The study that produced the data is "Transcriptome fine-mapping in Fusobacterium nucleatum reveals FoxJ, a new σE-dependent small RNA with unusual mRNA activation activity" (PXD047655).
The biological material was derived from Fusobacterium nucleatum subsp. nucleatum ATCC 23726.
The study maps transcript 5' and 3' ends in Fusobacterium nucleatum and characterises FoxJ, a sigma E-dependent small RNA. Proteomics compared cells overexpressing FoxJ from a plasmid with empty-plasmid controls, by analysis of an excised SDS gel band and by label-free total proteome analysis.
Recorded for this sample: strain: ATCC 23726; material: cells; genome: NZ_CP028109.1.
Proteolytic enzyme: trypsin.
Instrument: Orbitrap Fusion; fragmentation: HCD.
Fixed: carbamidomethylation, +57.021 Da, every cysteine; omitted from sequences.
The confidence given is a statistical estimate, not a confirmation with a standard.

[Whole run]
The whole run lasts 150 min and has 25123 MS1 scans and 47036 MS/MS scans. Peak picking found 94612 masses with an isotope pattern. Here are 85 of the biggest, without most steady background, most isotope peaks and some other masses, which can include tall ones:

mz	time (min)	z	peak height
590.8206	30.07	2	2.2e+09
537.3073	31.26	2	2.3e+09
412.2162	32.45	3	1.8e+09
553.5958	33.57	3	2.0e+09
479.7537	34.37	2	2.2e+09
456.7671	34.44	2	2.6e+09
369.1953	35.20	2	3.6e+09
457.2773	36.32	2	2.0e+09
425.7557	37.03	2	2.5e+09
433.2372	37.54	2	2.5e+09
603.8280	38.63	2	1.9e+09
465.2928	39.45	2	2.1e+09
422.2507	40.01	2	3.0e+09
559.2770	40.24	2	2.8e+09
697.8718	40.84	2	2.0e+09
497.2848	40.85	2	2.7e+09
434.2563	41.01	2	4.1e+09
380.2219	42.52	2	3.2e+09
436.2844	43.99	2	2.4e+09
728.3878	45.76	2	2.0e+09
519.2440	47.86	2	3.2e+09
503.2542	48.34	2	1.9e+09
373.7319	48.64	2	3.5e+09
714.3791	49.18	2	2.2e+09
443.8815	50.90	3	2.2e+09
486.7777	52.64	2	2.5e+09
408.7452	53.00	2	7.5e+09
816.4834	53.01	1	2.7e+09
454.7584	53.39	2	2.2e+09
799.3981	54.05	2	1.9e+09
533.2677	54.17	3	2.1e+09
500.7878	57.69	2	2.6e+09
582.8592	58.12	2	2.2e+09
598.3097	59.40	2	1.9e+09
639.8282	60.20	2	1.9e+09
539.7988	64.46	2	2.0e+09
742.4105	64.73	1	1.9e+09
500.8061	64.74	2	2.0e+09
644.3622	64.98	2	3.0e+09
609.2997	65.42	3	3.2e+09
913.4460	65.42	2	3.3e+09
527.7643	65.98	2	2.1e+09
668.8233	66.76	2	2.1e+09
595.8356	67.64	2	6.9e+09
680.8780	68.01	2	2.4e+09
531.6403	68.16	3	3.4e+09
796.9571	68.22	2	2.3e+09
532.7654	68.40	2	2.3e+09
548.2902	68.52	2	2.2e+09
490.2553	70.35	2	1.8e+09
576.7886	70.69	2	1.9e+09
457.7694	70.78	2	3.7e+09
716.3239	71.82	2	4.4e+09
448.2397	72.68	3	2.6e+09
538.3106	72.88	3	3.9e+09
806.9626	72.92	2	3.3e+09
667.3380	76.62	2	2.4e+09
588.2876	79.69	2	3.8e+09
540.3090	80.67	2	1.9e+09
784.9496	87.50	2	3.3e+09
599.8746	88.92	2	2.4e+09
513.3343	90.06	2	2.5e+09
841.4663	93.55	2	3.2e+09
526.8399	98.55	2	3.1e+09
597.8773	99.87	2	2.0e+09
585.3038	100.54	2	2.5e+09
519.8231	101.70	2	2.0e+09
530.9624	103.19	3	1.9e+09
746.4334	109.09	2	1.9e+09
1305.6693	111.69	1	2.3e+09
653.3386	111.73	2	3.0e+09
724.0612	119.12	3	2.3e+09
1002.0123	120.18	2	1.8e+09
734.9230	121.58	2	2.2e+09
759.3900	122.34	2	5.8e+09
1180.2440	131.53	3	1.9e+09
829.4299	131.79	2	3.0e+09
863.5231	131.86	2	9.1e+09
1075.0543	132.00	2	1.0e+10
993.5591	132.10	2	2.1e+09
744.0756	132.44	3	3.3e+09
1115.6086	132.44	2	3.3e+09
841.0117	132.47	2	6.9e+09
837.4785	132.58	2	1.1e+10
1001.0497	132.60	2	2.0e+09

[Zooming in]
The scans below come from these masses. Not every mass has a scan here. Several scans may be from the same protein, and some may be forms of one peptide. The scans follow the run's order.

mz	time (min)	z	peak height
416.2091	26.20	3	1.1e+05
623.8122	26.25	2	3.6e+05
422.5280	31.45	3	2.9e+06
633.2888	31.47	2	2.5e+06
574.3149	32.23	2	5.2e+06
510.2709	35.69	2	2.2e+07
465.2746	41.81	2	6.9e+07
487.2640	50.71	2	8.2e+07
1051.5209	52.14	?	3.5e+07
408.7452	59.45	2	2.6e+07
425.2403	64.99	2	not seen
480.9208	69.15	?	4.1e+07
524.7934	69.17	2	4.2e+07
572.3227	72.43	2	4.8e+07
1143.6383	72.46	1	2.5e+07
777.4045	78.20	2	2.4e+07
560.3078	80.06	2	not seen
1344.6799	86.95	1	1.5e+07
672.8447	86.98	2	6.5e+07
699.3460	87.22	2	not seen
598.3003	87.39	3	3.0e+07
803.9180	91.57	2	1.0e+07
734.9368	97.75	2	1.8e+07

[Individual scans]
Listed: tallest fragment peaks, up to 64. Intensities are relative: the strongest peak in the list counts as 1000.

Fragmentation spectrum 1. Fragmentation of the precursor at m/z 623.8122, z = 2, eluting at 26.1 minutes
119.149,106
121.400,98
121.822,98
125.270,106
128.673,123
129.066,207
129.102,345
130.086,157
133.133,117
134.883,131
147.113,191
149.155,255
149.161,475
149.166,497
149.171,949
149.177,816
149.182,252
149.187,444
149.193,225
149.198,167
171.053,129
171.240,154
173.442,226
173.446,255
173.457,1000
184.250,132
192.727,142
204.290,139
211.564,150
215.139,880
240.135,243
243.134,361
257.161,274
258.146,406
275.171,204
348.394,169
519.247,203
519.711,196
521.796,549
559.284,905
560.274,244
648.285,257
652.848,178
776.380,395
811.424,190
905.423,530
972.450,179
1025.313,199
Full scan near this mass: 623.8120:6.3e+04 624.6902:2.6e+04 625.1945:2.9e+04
Labelled peaks:
* 215.139 = a2
* 905.423 = y7
* 258.146 = y2-NH3
* 776.380 = y6
* 243.134 = b2
* 129.102 = y1-H2O
* 257.161 = y2-H2O
* 648.285 = y5
* 275.171 = y2
* 519.247 = y4
* 147.113 = y1
* 972.450 = b8
* 130.086 = y1-NH3
Proposed peptide: EIVEKEEN[Deamidated]QK
Reliability: very high
Close rivals: none
Protein: Signal recognition particle receptor FtsY (ftsY, D5RCM6)

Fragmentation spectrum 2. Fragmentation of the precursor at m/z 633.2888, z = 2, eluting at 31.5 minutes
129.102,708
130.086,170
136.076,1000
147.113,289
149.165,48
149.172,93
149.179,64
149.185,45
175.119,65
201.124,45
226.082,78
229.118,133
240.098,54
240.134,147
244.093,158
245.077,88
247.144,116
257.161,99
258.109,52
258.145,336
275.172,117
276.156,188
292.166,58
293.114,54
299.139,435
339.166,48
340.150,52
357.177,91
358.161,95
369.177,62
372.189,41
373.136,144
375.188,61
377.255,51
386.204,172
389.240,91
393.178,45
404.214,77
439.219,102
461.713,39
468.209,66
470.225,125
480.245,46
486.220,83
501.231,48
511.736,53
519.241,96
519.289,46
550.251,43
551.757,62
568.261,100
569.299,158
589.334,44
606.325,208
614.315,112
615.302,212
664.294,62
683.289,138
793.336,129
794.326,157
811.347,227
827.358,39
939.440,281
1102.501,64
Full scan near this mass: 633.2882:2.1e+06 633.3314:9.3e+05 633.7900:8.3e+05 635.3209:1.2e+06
Labelled peaks:
* 136.076 = Y immonium
* 129.102 = y1-H2O
* 299.139 = a2
* 258.145 = y2-H2O
* 147.113 = y1
* 939.440 = y7
* 811.347 = y6
* 276.156 = y2
* 130.086 = y1-NH3
* 244.093 = int. QD
* 794.326 = y6-NH3
* 373.136 = int. QDE
* 683.289 = y5
* 793.336 = y6-H2O
* 470.225 = y7++
* 439.219 = y3
* 568.261 = y4
* 257.161 = int. KQ
* 245.077 = int. DE
* 1102.501 = y8
* 551.757 = y8++
* 292.166 = int. YK
* 293.114 = int. EY
* 501.231 = int. KQDE
* 550.251 = y4-H2O
* 372.189 = int. KQD
* 827.358 = b6
* 461.713 = y7-NH3++
Proposed peptide: YYKQDEYEK
Reliability: very high
Close rivals: none
Protein: Penicillin-binding protein, transpeptidase domain protein (ftsI, D5RCE1)

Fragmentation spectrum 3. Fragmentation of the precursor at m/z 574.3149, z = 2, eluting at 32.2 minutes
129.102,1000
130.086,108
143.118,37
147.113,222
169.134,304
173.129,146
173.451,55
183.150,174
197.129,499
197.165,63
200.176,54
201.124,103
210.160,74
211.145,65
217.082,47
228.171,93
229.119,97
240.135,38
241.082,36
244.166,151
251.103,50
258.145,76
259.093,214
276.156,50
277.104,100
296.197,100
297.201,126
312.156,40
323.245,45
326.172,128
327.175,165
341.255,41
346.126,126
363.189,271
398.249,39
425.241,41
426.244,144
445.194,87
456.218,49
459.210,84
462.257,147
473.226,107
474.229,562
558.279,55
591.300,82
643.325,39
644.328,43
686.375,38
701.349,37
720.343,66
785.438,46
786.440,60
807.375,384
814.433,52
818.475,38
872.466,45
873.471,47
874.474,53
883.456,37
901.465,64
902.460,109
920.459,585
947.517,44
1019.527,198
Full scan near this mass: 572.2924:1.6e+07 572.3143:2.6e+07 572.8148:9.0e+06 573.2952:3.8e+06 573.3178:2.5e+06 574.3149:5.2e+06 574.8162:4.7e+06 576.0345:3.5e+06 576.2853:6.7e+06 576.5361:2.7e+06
Labelled peaks:
* 129.102 = y1-H2O
* 920.459 = y8
* 807.375 = y7
* 363.189 = y3
* 147.113 = y1
* 1019.527 = y9
* 462.257 = y4
* 346.126 = int. SEE
* 130.086 = y1-NH3
* 228.171 = b2
* 445.194 = int. SEEV
* 459.210 = int. ISEE
* 591.300 = y5
* 258.145 = y2-H2O
* 210.160 = b2-H2O
* 720.343 = y6
* 211.145 = b2-NH3
* 200.176 = a2
* 276.156 = y2
* 785.438 = b7
* 323.245 = b3-H2O
* 341.255 = b3
* 686.375 = b6
Proposed peptide: KVISEEVSEK
Reliability: very high
Close rivals: none
Protein: Penicillin-binding protein, transpeptidase domain protein (ftsI, D5RCE1)

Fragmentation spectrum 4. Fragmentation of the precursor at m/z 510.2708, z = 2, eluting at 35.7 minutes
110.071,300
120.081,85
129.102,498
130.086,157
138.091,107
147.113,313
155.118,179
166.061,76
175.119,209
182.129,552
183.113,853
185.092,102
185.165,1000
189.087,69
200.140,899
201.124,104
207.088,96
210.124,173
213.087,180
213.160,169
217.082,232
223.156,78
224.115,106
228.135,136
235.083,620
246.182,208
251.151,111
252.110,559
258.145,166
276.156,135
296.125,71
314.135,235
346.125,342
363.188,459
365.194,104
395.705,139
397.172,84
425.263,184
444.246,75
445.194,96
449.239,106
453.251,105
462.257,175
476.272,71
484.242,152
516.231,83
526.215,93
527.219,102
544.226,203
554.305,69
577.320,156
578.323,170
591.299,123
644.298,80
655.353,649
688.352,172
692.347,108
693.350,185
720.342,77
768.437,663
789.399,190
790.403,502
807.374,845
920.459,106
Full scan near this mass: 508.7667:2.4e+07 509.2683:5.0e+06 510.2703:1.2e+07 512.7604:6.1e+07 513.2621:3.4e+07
Compared with scan 3, this peptide measures about 128.09 Da lighter. Shared peaks include scan 3's y1, y2, y3, y4, y5, y6, y7 and y8. Moved by the same mass: that scan's b3 to 213.160 (b2 here).
Labelled peaks:
* 185.165 = a2
* 807.374 = y7
* 129.102 = y1-H2O
* 363.188 = y3
* 346.125 = int. SEE
* 147.113 = y1
* 462.257 = y4
* 213.160 = b2
* 258.145 = y2-H2O
* 130.086 = y1-NH3
* 276.156 = y2
* 591.299 = y5
* 920.459 = y8
* 445.194 = int. SEEV
* 720.342 = y6
* 444.246 = y4-H2O
Proposed peptide: VISEEVSEK
Reliability: high
Close rivals: none
Protein: Penicillin-binding protein, transpeptidase domain protein (ftsI, D5RCE1)

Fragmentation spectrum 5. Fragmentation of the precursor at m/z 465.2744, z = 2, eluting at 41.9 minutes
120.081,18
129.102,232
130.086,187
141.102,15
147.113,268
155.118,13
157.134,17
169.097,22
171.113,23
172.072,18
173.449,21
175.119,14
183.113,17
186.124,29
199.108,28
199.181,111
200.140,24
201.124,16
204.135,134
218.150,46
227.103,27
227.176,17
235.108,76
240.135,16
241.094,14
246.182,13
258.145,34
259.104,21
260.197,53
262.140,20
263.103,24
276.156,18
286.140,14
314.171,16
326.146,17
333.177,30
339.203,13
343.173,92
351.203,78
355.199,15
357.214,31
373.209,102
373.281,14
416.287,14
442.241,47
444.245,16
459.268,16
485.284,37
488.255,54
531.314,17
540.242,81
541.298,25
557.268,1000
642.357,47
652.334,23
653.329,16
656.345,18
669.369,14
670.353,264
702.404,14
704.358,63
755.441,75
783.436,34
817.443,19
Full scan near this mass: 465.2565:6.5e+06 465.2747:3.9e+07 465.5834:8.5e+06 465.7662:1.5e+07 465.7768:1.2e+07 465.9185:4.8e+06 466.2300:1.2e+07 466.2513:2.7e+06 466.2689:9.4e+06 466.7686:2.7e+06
Labelled peaks:
* 557.268 = b5
* 147.113 = y1
* 670.353 = b6
* 129.102 = y1-H2O
* 130.086 = y1-NH3
* 199.181 = int. II-CO
* 343.173 = b3
* 540.242 = b5-NH3
* 755.441 = a7
* 260.197 = y2
* 642.357 = a6
* 442.241 = b4
* 783.436 = b7
* 227.176 = int. II
* 326.146 = b3-NH3
* 653.329 = b6-NH3
* 286.140 = int. ADV
* 373.281 = y3
* 702.404 = y6
Proposed peptide: RADVDIIK
Reliability: very high
Close rivals: none
Protein: Signal recognition particle receptor FtsY (ftsY, D5RCM6)
Further peaks fit a co-eluting peptide: KEVMPAPTPAPEK (3+), giving b2 258.145, y2 276.156, b3 357.214, y3 373.209, y4 444.245, b4 488.255, y5 541.298, b6 656.345

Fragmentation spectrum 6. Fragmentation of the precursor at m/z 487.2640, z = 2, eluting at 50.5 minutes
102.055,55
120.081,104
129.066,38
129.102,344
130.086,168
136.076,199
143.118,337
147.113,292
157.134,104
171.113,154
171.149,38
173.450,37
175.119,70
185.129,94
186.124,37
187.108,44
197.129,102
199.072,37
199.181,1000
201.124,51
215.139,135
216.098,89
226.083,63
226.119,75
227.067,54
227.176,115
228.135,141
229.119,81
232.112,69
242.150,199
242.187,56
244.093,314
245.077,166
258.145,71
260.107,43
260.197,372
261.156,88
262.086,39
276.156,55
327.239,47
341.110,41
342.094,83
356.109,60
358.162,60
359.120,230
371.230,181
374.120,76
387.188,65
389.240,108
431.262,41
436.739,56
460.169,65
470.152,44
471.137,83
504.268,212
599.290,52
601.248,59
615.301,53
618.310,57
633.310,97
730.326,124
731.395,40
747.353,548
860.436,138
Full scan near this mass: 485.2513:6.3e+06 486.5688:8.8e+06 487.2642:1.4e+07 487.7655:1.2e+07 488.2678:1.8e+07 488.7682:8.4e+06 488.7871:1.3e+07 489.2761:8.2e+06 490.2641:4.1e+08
Labelled peaks:
* 129.102 = y1-H2O
* 147.113 = y1
* 371.230 = y3-H2O
* 130.086 = y1-NH3
* 860.436 = y7
* 215.139 = a2
* 389.240 = y3
* 258.145 = y2-H2O
* 358.162 = b3
* 276.156 = y2
* 102.055 = E immonium
* 731.395 = y6
Proposed peptide: LEDNILEK
Reliability: high
Close rivals: none
Protein: Penicillin-binding protein, transpeptidase domain protein (ftsI, D5RCE1)

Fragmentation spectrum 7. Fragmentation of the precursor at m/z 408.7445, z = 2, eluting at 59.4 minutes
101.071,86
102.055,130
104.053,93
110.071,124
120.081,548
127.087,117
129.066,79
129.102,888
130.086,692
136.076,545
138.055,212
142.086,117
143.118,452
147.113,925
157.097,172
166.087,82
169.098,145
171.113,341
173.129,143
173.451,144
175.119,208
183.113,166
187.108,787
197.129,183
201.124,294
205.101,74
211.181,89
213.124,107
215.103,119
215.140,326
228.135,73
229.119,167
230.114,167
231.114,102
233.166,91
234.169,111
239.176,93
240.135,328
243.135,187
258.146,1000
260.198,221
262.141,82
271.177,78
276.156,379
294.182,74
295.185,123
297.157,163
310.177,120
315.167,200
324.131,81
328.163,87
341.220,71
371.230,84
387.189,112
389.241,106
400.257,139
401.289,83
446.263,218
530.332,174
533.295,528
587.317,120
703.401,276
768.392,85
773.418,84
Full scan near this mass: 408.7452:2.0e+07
Labelled peaks:
* 258.146 = y2-H2O
* 147.113 = y1
* 129.102 = y1-H2O
* 130.086 = y1-NH3
* 533.295 = y5
* 143.118 = a2
* 276.156 = y2
* 171.113 = b2
* 703.401 = y7
* 446.263 = y4
* 315.167 = int. GISG
* 102.055 = E immonium
* 387.189 = int. SGLE
* 389.241 = y3
* 371.230 = b4
Proposed peptide: LGISGLEK
Reliability: very high
Close rivals: none
Protein: Penicillin-binding protein, transpeptidase domain protein (ftsI, D5RCE1)

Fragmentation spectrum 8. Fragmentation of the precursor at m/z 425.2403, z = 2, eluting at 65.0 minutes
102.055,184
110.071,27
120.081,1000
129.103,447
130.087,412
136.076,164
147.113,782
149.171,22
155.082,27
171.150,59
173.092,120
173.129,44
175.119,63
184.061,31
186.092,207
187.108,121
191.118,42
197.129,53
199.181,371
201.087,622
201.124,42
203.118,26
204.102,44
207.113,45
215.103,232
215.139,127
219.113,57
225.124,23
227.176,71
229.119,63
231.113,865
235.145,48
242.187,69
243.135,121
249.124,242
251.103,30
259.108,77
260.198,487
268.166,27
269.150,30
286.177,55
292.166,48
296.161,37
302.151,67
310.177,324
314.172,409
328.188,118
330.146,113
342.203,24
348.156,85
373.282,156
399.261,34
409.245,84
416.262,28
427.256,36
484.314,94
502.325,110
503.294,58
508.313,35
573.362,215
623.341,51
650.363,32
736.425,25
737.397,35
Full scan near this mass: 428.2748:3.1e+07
Labelled peaks:
* 120.081 = F immonium
* 147.113 = y1
* 201.087 = int. AE
* 260.198 = y2
* 129.103 = y1-H2O
* 130.087 = y1-NH3
* 314.172 = int. AEI
* 199.181 = int. II-CO
* 249.124 = a2
* 573.362 = y5
* 102.055 = a1
* 373.282 = y3
* 215.139 = int. EI-CO
* 243.135 = int. EI
* 173.092 = int. AE-CO
* 330.146 = b3-H2O
* 502.325 = y4
* 484.314 = y4-H2O
* 348.156 = b3
* 259.108 = b2-H2O
* 227.176 = int. II
* 242.187 = y2-H2O
* 219.113 = int. FA
* 191.118 = int. FA-CO
* 296.161 = int. AEI-H2O
* 427.256 = int. AEII
* 225.124 = int. EI-H2O
Proposed peptide: EFAEIIK
Reliability: very high
Close rivals: none
Protein: Antibiotic biosynthesis monooxygenase (HMPREF0397_0842, D5RCA7)

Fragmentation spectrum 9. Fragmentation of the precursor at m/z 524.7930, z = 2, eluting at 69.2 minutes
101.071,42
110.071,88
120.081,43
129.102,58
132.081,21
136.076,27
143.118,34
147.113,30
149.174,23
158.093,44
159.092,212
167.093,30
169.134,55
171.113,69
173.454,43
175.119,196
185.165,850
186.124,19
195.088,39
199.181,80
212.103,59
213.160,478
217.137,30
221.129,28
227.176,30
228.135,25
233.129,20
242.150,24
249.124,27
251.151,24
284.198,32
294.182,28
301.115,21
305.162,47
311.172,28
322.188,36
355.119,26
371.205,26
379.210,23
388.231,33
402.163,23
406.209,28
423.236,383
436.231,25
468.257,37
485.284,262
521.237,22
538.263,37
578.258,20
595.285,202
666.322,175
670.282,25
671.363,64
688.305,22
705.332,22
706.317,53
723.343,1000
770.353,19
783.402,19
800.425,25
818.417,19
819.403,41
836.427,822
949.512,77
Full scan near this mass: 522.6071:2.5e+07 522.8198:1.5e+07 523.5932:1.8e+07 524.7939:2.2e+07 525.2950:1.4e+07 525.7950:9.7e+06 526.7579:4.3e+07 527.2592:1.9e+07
Labelled peaks:
* 723.343 = y7
* 185.165 = a2
* 836.427 = y8
* 213.160 = b2
* 423.236 = y3
* 595.285 = y5
* 175.119 = y1
* 666.322 = y6
* 199.181 = int. LL-CO
* 949.512 = y9
* 171.113 = int. LG
* 706.317 = y7-NH3
* 305.162 = y2-NH3
* 158.093 = y1-NH3
* 120.081 = F immonium
* 819.403 = y8-NH3
* 538.263 = y4
* 322.188 = y2
* 143.118 = int. LG-CO
* 284.198 = int. LLG
* 227.176 = int. LL
* 406.209 = y3-NH3
* 221.129 = int. TF-CO
* 249.124 = int. TF
* 242.150 = int. LGA
* 521.237 = y4-NH3
* 705.332 = y7-H2O
* 301.115 = int. GAGD
* 578.258 = y5-NH3
* 818.417 = y8-H2O
Proposed peptide: VLLGAGDTFR
Reliability: very high
Close rivals: none
Protein: Signal recognition particle receptor FtsY (ftsY, D5RCM6)
Further peaks fit a co-eluting peptide: LMGHCAVQWPNVR (3+), giving y3 388.231, y4 485.284, b6 670.282, y5 671.363

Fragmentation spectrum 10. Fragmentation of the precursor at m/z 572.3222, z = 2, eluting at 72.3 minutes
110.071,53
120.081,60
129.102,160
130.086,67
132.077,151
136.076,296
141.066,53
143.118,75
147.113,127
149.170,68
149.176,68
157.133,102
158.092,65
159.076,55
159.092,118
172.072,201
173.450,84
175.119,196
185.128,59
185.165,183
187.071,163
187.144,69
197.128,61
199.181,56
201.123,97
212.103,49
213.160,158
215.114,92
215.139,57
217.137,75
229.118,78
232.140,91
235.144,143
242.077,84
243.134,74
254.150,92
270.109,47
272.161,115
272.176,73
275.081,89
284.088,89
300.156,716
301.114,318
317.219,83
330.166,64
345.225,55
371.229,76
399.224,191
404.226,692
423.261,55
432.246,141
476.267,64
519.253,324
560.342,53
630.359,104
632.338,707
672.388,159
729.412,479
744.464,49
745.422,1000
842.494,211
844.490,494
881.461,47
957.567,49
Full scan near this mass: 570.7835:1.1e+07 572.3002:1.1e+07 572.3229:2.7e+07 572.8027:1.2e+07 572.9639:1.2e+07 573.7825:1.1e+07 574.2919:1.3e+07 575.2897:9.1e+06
Labelled peaks:
* 745.422 = y7
* 300.156 = b3
* 632.338 = y6
* 404.226 = y4
* 844.490 = y8
* 519.253 = y5
* 175.119 = y1
* 399.224 = b4
* 185.165 = int. IV-CO
* 187.071 = b2
* 213.160 = int. IV
* 272.161 = a3
* 201.123 = int. DI-CO
* 215.114 = y2-NH3
* 232.140 = y2
* 229.118 = int. DI
* 371.229 = a4
* 158.092 = y1-NH3
* 330.166 = int. IDT
* 159.076 = a2
* 957.567 = y9
Proposed peptide: ADIVIIDTAGR
Reliability: very high
Close rivals: none
Protein: Signal recognition particle receptor FtsY (ftsY, D5RCM6)

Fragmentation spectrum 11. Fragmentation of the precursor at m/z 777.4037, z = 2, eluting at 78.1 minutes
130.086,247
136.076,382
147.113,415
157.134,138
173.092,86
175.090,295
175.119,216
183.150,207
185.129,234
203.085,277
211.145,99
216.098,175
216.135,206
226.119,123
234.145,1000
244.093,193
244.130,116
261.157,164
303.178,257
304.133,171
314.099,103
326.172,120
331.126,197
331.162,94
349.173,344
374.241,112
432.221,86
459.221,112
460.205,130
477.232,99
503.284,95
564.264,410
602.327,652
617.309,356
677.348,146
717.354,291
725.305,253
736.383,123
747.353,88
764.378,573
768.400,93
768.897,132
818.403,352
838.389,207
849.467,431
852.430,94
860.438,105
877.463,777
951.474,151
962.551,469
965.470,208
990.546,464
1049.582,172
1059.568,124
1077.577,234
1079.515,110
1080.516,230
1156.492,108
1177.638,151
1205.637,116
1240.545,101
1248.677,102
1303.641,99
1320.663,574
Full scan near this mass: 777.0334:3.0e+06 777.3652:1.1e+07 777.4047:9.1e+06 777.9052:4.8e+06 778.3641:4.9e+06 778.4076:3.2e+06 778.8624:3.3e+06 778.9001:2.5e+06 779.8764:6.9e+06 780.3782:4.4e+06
Labelled peaks:
* 234.145 = y2
* 877.463 = b7
* 1320.663 = b11
* 764.378 = b6
* 962.551 = a8
* 990.546 = b8
* 849.467 = a7
* 147.113 = y1
* 564.264 = y5
* 617.309 = b5
* 349.173 = y3
* 130.086 = y1-NH3
* 1077.577 = b9
* 216.135 = y2-H2O
* 331.126 = int. SQD
* 244.093 = int. QD
* 216.098 = int. SQ
* 1049.582 = a9
* 1177.638 = a10
* 677.348 = y6
* 768.897 = prec-NH3++
* 460.205 = y4-NH3
* 1059.568 = b9-H2O
* 736.383 = a6
* 1205.637 = b10
* 459.221 = y4-H2O
* 860.438 = b7-NH3
* 477.232 = y4
* 1303.641 = b11-NH3
* 503.284 = int. EFLL
* 331.162 = y3-H2O
* 768.400 = prec-H2O++
* 747.353 = b6-NH3
Proposed peptide: RLMSEFLLSQDSK
Reliability: very high
Close rivals: none
Protein: Signal recognition particle receptor FtsY (ftsY, D5RCM6)
Further peaks fit a co-eluting peptide: MATPIDKNDTYNFTDGLEQR (3+), giving y1 175.119, b2 203.085, y2 303.178, b3 304.133, y3 432.221, y5 602.327, y6 717.354, y7 818.403, y8 965.470, y9 1079.515

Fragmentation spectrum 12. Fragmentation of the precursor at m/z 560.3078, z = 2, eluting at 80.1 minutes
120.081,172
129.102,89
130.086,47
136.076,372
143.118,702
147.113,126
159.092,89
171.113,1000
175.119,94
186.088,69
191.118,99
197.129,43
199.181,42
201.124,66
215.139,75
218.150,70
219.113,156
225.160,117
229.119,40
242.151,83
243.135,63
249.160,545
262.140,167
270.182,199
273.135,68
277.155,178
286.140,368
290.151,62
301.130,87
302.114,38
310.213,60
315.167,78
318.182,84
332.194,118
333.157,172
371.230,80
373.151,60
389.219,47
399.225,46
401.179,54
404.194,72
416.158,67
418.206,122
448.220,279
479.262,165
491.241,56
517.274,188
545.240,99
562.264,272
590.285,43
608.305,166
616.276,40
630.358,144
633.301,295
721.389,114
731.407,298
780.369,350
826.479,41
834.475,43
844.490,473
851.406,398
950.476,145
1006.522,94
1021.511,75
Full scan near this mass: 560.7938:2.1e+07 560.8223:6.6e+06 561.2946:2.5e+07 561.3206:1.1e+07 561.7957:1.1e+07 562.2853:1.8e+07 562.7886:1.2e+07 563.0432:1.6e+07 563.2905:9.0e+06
Labelled peaks:
* 171.113 = b2
* 143.118 = a2
* 286.140 = b3
* 120.081 = F immonium
* 333.157 = int. FNA
* 608.305 = y5
* 479.262 = y4
* 147.113 = y1
* 332.194 = y3
* 721.389 = y6
* 1006.522 = y9
* 129.102 = y1-H2O
* 371.230 = a4
* 315.167 = y3-NH3
* 218.150 = y2
* 201.124 = y2-NH3
* 130.086 = y1-NH3
* 399.225 = b4
* 834.475 = y7
Proposed peptide: IGDLIEFNAK
Reliability: very high
Close rivals: none
Protein: Signal recognition particle receptor FtsY (ftsY, D5RCM6)
Further peaks fit a co-eluting peptide: VAVAFANWDK (2+), giving y2 262.140, b3 270.182, y3 448.220, y4 562.264, y5 633.301, y6 780.369, y7 851.406, y8 950.476, y9 1021.511

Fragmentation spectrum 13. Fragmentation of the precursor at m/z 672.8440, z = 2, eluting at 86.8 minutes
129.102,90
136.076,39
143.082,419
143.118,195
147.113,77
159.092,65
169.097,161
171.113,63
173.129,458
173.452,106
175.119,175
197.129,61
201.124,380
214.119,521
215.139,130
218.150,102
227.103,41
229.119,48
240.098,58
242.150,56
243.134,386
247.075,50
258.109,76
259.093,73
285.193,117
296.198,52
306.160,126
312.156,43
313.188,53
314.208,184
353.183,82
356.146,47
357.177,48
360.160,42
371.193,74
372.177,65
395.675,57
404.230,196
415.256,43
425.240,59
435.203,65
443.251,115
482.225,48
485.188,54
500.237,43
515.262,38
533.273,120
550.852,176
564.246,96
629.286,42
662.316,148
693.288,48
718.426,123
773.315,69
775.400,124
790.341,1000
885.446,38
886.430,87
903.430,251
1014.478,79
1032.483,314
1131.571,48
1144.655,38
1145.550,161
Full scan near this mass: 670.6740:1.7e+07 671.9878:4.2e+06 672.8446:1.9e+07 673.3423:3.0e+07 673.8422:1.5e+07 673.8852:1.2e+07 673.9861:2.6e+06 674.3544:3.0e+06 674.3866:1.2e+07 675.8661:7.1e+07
Labelled peaks:
* 214.119 = b3
* 143.082 = b2
* 201.124 = y2-NH3
* 404.230 = y3
* 662.316 = y5
* 775.400 = y6
* 533.273 = y4
* 285.193 = a4
* 218.150 = y2
* 129.102 = y1-H2O
* 886.430 = y7-NH3
* 353.183 = int. EQL-H2O
* 147.113 = y1
* 371.193 = int. EQL
* 159.092 = W immonium
* 372.177 = int. LEE
* 242.150 = int. AAV
* 313.188 = b4
* 1131.571 = y9
* 357.177 = int. VEQ
* 500.237 = int. EQLE
* 515.262 = y4-H2O
* 885.446 = y7-H2O
Proposed peptide: AAAVEQLEEWAK
Reliability: very high
Close rivals: none
Protein: Signal recognition particle receptor FtsY (ftsY, D5RCM6)
Further peaks fit a co-eluting peptide: SILEIPEEEMR (2+), giving y1 175.119, y2 306.160, b3 314.208, y3 435.203, b4 443.251, y4 564.246, y5 693.288, y6 790.341, y7 903.430, y9 1145.550

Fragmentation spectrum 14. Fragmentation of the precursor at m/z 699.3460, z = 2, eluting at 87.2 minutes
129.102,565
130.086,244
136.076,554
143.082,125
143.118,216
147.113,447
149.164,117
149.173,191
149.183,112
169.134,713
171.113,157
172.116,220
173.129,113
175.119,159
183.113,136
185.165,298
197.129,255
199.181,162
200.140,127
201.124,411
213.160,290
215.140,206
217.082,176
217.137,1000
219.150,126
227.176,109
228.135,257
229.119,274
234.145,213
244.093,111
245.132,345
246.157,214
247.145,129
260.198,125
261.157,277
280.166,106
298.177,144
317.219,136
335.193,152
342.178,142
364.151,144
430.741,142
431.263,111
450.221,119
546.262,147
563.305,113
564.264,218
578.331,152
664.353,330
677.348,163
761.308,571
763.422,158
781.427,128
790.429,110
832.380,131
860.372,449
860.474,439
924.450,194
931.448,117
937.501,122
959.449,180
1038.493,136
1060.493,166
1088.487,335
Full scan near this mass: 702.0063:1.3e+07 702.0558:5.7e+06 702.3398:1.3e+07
Relative to scan 11, this peptide measures about 156.12 Da lighter. The peaks in common include that scan's y1, y2, y5 and y6.
Labelled peaks:
* 217.137 = a2
* 129.102 = y1-H2O
* 147.113 = y1
* 245.132 = b2
* 130.086 = y1-NH3
* 564.264 = y5
* 234.145 = y2
* 677.348 = y6
* 364.151 = int. SEF
* 937.501 = y8
* 790.429 = y7
Proposed peptide: LMSEFLLSQDSK
Reliability: high
Close rivals: none
Protein: Signal recognition particle receptor FtsY (ftsY, D5RCM6)

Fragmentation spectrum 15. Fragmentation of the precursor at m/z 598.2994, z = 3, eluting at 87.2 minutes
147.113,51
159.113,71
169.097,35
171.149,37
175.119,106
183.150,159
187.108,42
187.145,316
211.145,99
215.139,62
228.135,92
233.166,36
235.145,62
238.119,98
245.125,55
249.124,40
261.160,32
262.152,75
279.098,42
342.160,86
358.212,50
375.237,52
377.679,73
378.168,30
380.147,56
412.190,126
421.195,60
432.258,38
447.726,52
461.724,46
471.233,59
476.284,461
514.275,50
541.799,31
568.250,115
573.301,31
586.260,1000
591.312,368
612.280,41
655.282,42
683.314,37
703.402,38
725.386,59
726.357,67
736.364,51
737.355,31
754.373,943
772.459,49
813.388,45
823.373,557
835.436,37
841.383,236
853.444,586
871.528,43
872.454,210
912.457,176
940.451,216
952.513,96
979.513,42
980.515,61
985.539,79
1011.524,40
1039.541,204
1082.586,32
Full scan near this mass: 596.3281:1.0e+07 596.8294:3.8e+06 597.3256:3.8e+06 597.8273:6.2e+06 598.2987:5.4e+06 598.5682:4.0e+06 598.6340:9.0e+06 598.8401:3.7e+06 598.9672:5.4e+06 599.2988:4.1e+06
Labelled peaks:
* 586.260 = b6
* 754.373 = y6
* 853.444 = y7
* 823.373 = b9-H2O
* 476.284 = y4
* 591.312 = y5
* 187.145 = int. TL-CO
* 841.383 = b9
* 940.451 = b10
* 1039.541 = y9
* 912.457 = a10
* 412.190 = b9-H2O++
* 568.250 = b6-H2O
* 175.119 = y1
* 952.513 = y8
* 342.160 = b7++
* 262.152 = y2
* 377.679 = b8++
* 159.113 = int. SV-CO
* 215.139 = int. TL
* 421.195 = b9++
* 471.233 = b5
* 380.147 = int. YDT
* 245.125 = y2-NH3
* 375.237 = y3
* 736.364 = y6-H2O
* 358.212 = y3-NH3
* 461.724 = b10-H2O++
* 813.388 = a9
* 187.108 = int. SV
* 279.098 = int. YD
* 835.436 = y7-H2O
* 683.314 = b7
* 169.097 = int. PA
* 573.301 = y5-H2O
* 737.355 = y6-NH3
* 378.168 = int. VYD
Proposed peptide: GREGADPASVVYDTLSR
Reliability: very high
Close rivals: none
Protein: Signal recognition particle receptor FtsY (ftsY, D5RCM6)
Further peaks fit a co-eluting peptide: IPIFINTSYK (2+), giving y1 147.113, b2 211.145, y6 725.386, y7 872.454, y8 985.539, y9 1082.586

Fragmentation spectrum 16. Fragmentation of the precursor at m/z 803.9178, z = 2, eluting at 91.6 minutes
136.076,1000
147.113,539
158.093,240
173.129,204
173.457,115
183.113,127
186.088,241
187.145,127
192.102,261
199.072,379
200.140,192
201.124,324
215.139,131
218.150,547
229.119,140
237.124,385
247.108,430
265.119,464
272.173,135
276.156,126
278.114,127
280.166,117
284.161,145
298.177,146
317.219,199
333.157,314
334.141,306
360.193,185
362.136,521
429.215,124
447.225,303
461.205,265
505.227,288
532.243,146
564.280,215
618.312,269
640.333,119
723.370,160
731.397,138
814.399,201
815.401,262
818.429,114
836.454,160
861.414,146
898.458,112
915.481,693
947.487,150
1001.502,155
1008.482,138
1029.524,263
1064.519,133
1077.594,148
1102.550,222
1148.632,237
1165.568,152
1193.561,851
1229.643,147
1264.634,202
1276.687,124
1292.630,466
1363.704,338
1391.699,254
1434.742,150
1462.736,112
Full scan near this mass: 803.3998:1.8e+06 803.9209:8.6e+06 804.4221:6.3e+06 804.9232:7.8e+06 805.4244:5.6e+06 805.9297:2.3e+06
Labelled peaks:
* 136.076 = Y immonium
* 915.481 = y8
* 147.113 = y1
* 265.119 = b2
* 247.108 = b2-H2O
* 237.124 = a2
* 447.225 = b4-H2O
* 505.227 = y4
* 618.312 = y5
* 1029.524 = y9
* 360.193 = b3-H2O
* 1229.643 = y11
* 298.177 = int. PSL
* 731.397 = y6
* 276.156 = y2
* 640.333 = int. PSLLND
* 280.166 = int. PSL-H2O
* 818.429 = y7
* 898.458 = y8-NH3
Proposed peptide: YTISINPSLLNDEK
Reliability: very high
Close rivals: none
Protein: Penicillin-binding protein, transpeptidase domain protein (ftsI, D5RCE1)

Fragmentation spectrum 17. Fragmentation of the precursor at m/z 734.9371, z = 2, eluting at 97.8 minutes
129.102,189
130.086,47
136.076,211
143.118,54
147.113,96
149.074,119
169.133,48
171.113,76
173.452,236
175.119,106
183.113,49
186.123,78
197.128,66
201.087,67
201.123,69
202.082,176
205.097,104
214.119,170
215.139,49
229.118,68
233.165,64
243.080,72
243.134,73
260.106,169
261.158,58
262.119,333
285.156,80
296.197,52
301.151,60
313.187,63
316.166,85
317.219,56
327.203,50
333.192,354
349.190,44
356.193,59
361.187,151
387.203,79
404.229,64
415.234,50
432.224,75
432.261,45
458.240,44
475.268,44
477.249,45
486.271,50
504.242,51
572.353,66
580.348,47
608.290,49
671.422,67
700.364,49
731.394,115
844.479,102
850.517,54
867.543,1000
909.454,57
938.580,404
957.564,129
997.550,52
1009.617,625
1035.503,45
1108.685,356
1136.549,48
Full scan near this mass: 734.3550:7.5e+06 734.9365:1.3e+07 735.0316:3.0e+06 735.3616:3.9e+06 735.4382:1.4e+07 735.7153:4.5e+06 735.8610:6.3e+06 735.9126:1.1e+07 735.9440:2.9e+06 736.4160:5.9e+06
Labelled peaks:
* 867.543 = y8
* 1009.617 = y10
* 938.580 = y9
* 1108.685 = y11
* 333.192 = a4
* 262.119 = b3
* 214.119 = int. GGV
* 361.187 = b4
* 175.119 = y1
* 205.097 = b2
* 285.156 = int. GNI
* 171.113 = int. VA
* 671.422 = y6
* 197.128 = int. PV
* 572.353 = y5
* 313.187 = int. GGVV
* 143.118 = int. VA-CO
* 850.517 = y8-NH3
* 296.197 = int. PVV
* 327.203 = int. GVVA
* 169.133 = int. PV-CO
* 580.348 = int. PVVGNI
Proposed peptide: FGGVVAAPVVGNIIR
Reliability: very high
Close rivals: none
Protein: Penicillin-binding protein, transpeptidase domain protein (ftsI, D5RCE1)
Further peaks fit a co-eluting peptide: SNVNVILGDELGIK (2+), giving y1 147.113, b2 202.082, b3 301.151, y3 317.219, y7 731.394, y8 844.479, y9 957.564

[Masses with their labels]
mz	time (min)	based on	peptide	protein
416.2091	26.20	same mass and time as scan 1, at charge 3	EIVEKEEN[Deamidated]QK	ftsY
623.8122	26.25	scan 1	EIVEKEEN[Deamidated]QK	ftsY
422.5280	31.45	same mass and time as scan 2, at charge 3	YYKQDEYEK	ftsI
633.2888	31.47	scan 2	YYKQDEYEK	ftsI
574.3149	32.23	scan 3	KVISEEVSEK	ftsI
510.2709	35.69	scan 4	VISEEVSEK	ftsI
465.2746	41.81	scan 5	RADVDIIK	ftsY
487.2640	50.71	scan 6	LEDNILEK	ftsI
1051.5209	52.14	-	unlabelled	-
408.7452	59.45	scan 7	LGISGLEK	ftsI
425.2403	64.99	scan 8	EFAEIIK	Antibiotic biosynthesis monooxygenase (D5RCA7)
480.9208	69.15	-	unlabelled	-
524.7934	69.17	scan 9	VLLGAGDTFR	ftsY
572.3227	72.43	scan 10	ADIVIIDTAGR	ftsY
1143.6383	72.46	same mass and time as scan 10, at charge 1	ADIVIIDTAGR	ftsY
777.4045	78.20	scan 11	RLMSEFLLSQDSK	ftsY
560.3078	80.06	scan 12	IGDLIEFNAK	ftsY
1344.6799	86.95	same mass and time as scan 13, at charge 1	AAAVEQLEEWAK	ftsY
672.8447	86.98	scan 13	AAAVEQLEEWAK	ftsY
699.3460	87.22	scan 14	LMSEFLLSQDSK	ftsY
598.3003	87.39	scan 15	GREGADPASVVYDTLSR	ftsY
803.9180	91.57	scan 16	YTISINPSLLNDEK	ftsI
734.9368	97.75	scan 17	FGGVVAAPVVGNIIR	ftsI

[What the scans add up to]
- Scans 1, 5, 9, 10, 11, 12, 13, 14 and 15: 9 peptides of Signal recognition particle receptor FtsY (ftsY, D5RCM6). These scans cover residues 25-34, 112-124, 163-209, 215-225 and 316-325 of its 333 residues.
- Scans 2, 3, 4, 6, 7, 16 and 17: 7 peptides of Penicillin-binding protein, transpeptidase domain protein (ftsI, D5RCE1). These scans cover residues 127-140, 160-167, 225-233, 249-256, 528-537 and 615-629 of its 723 residues.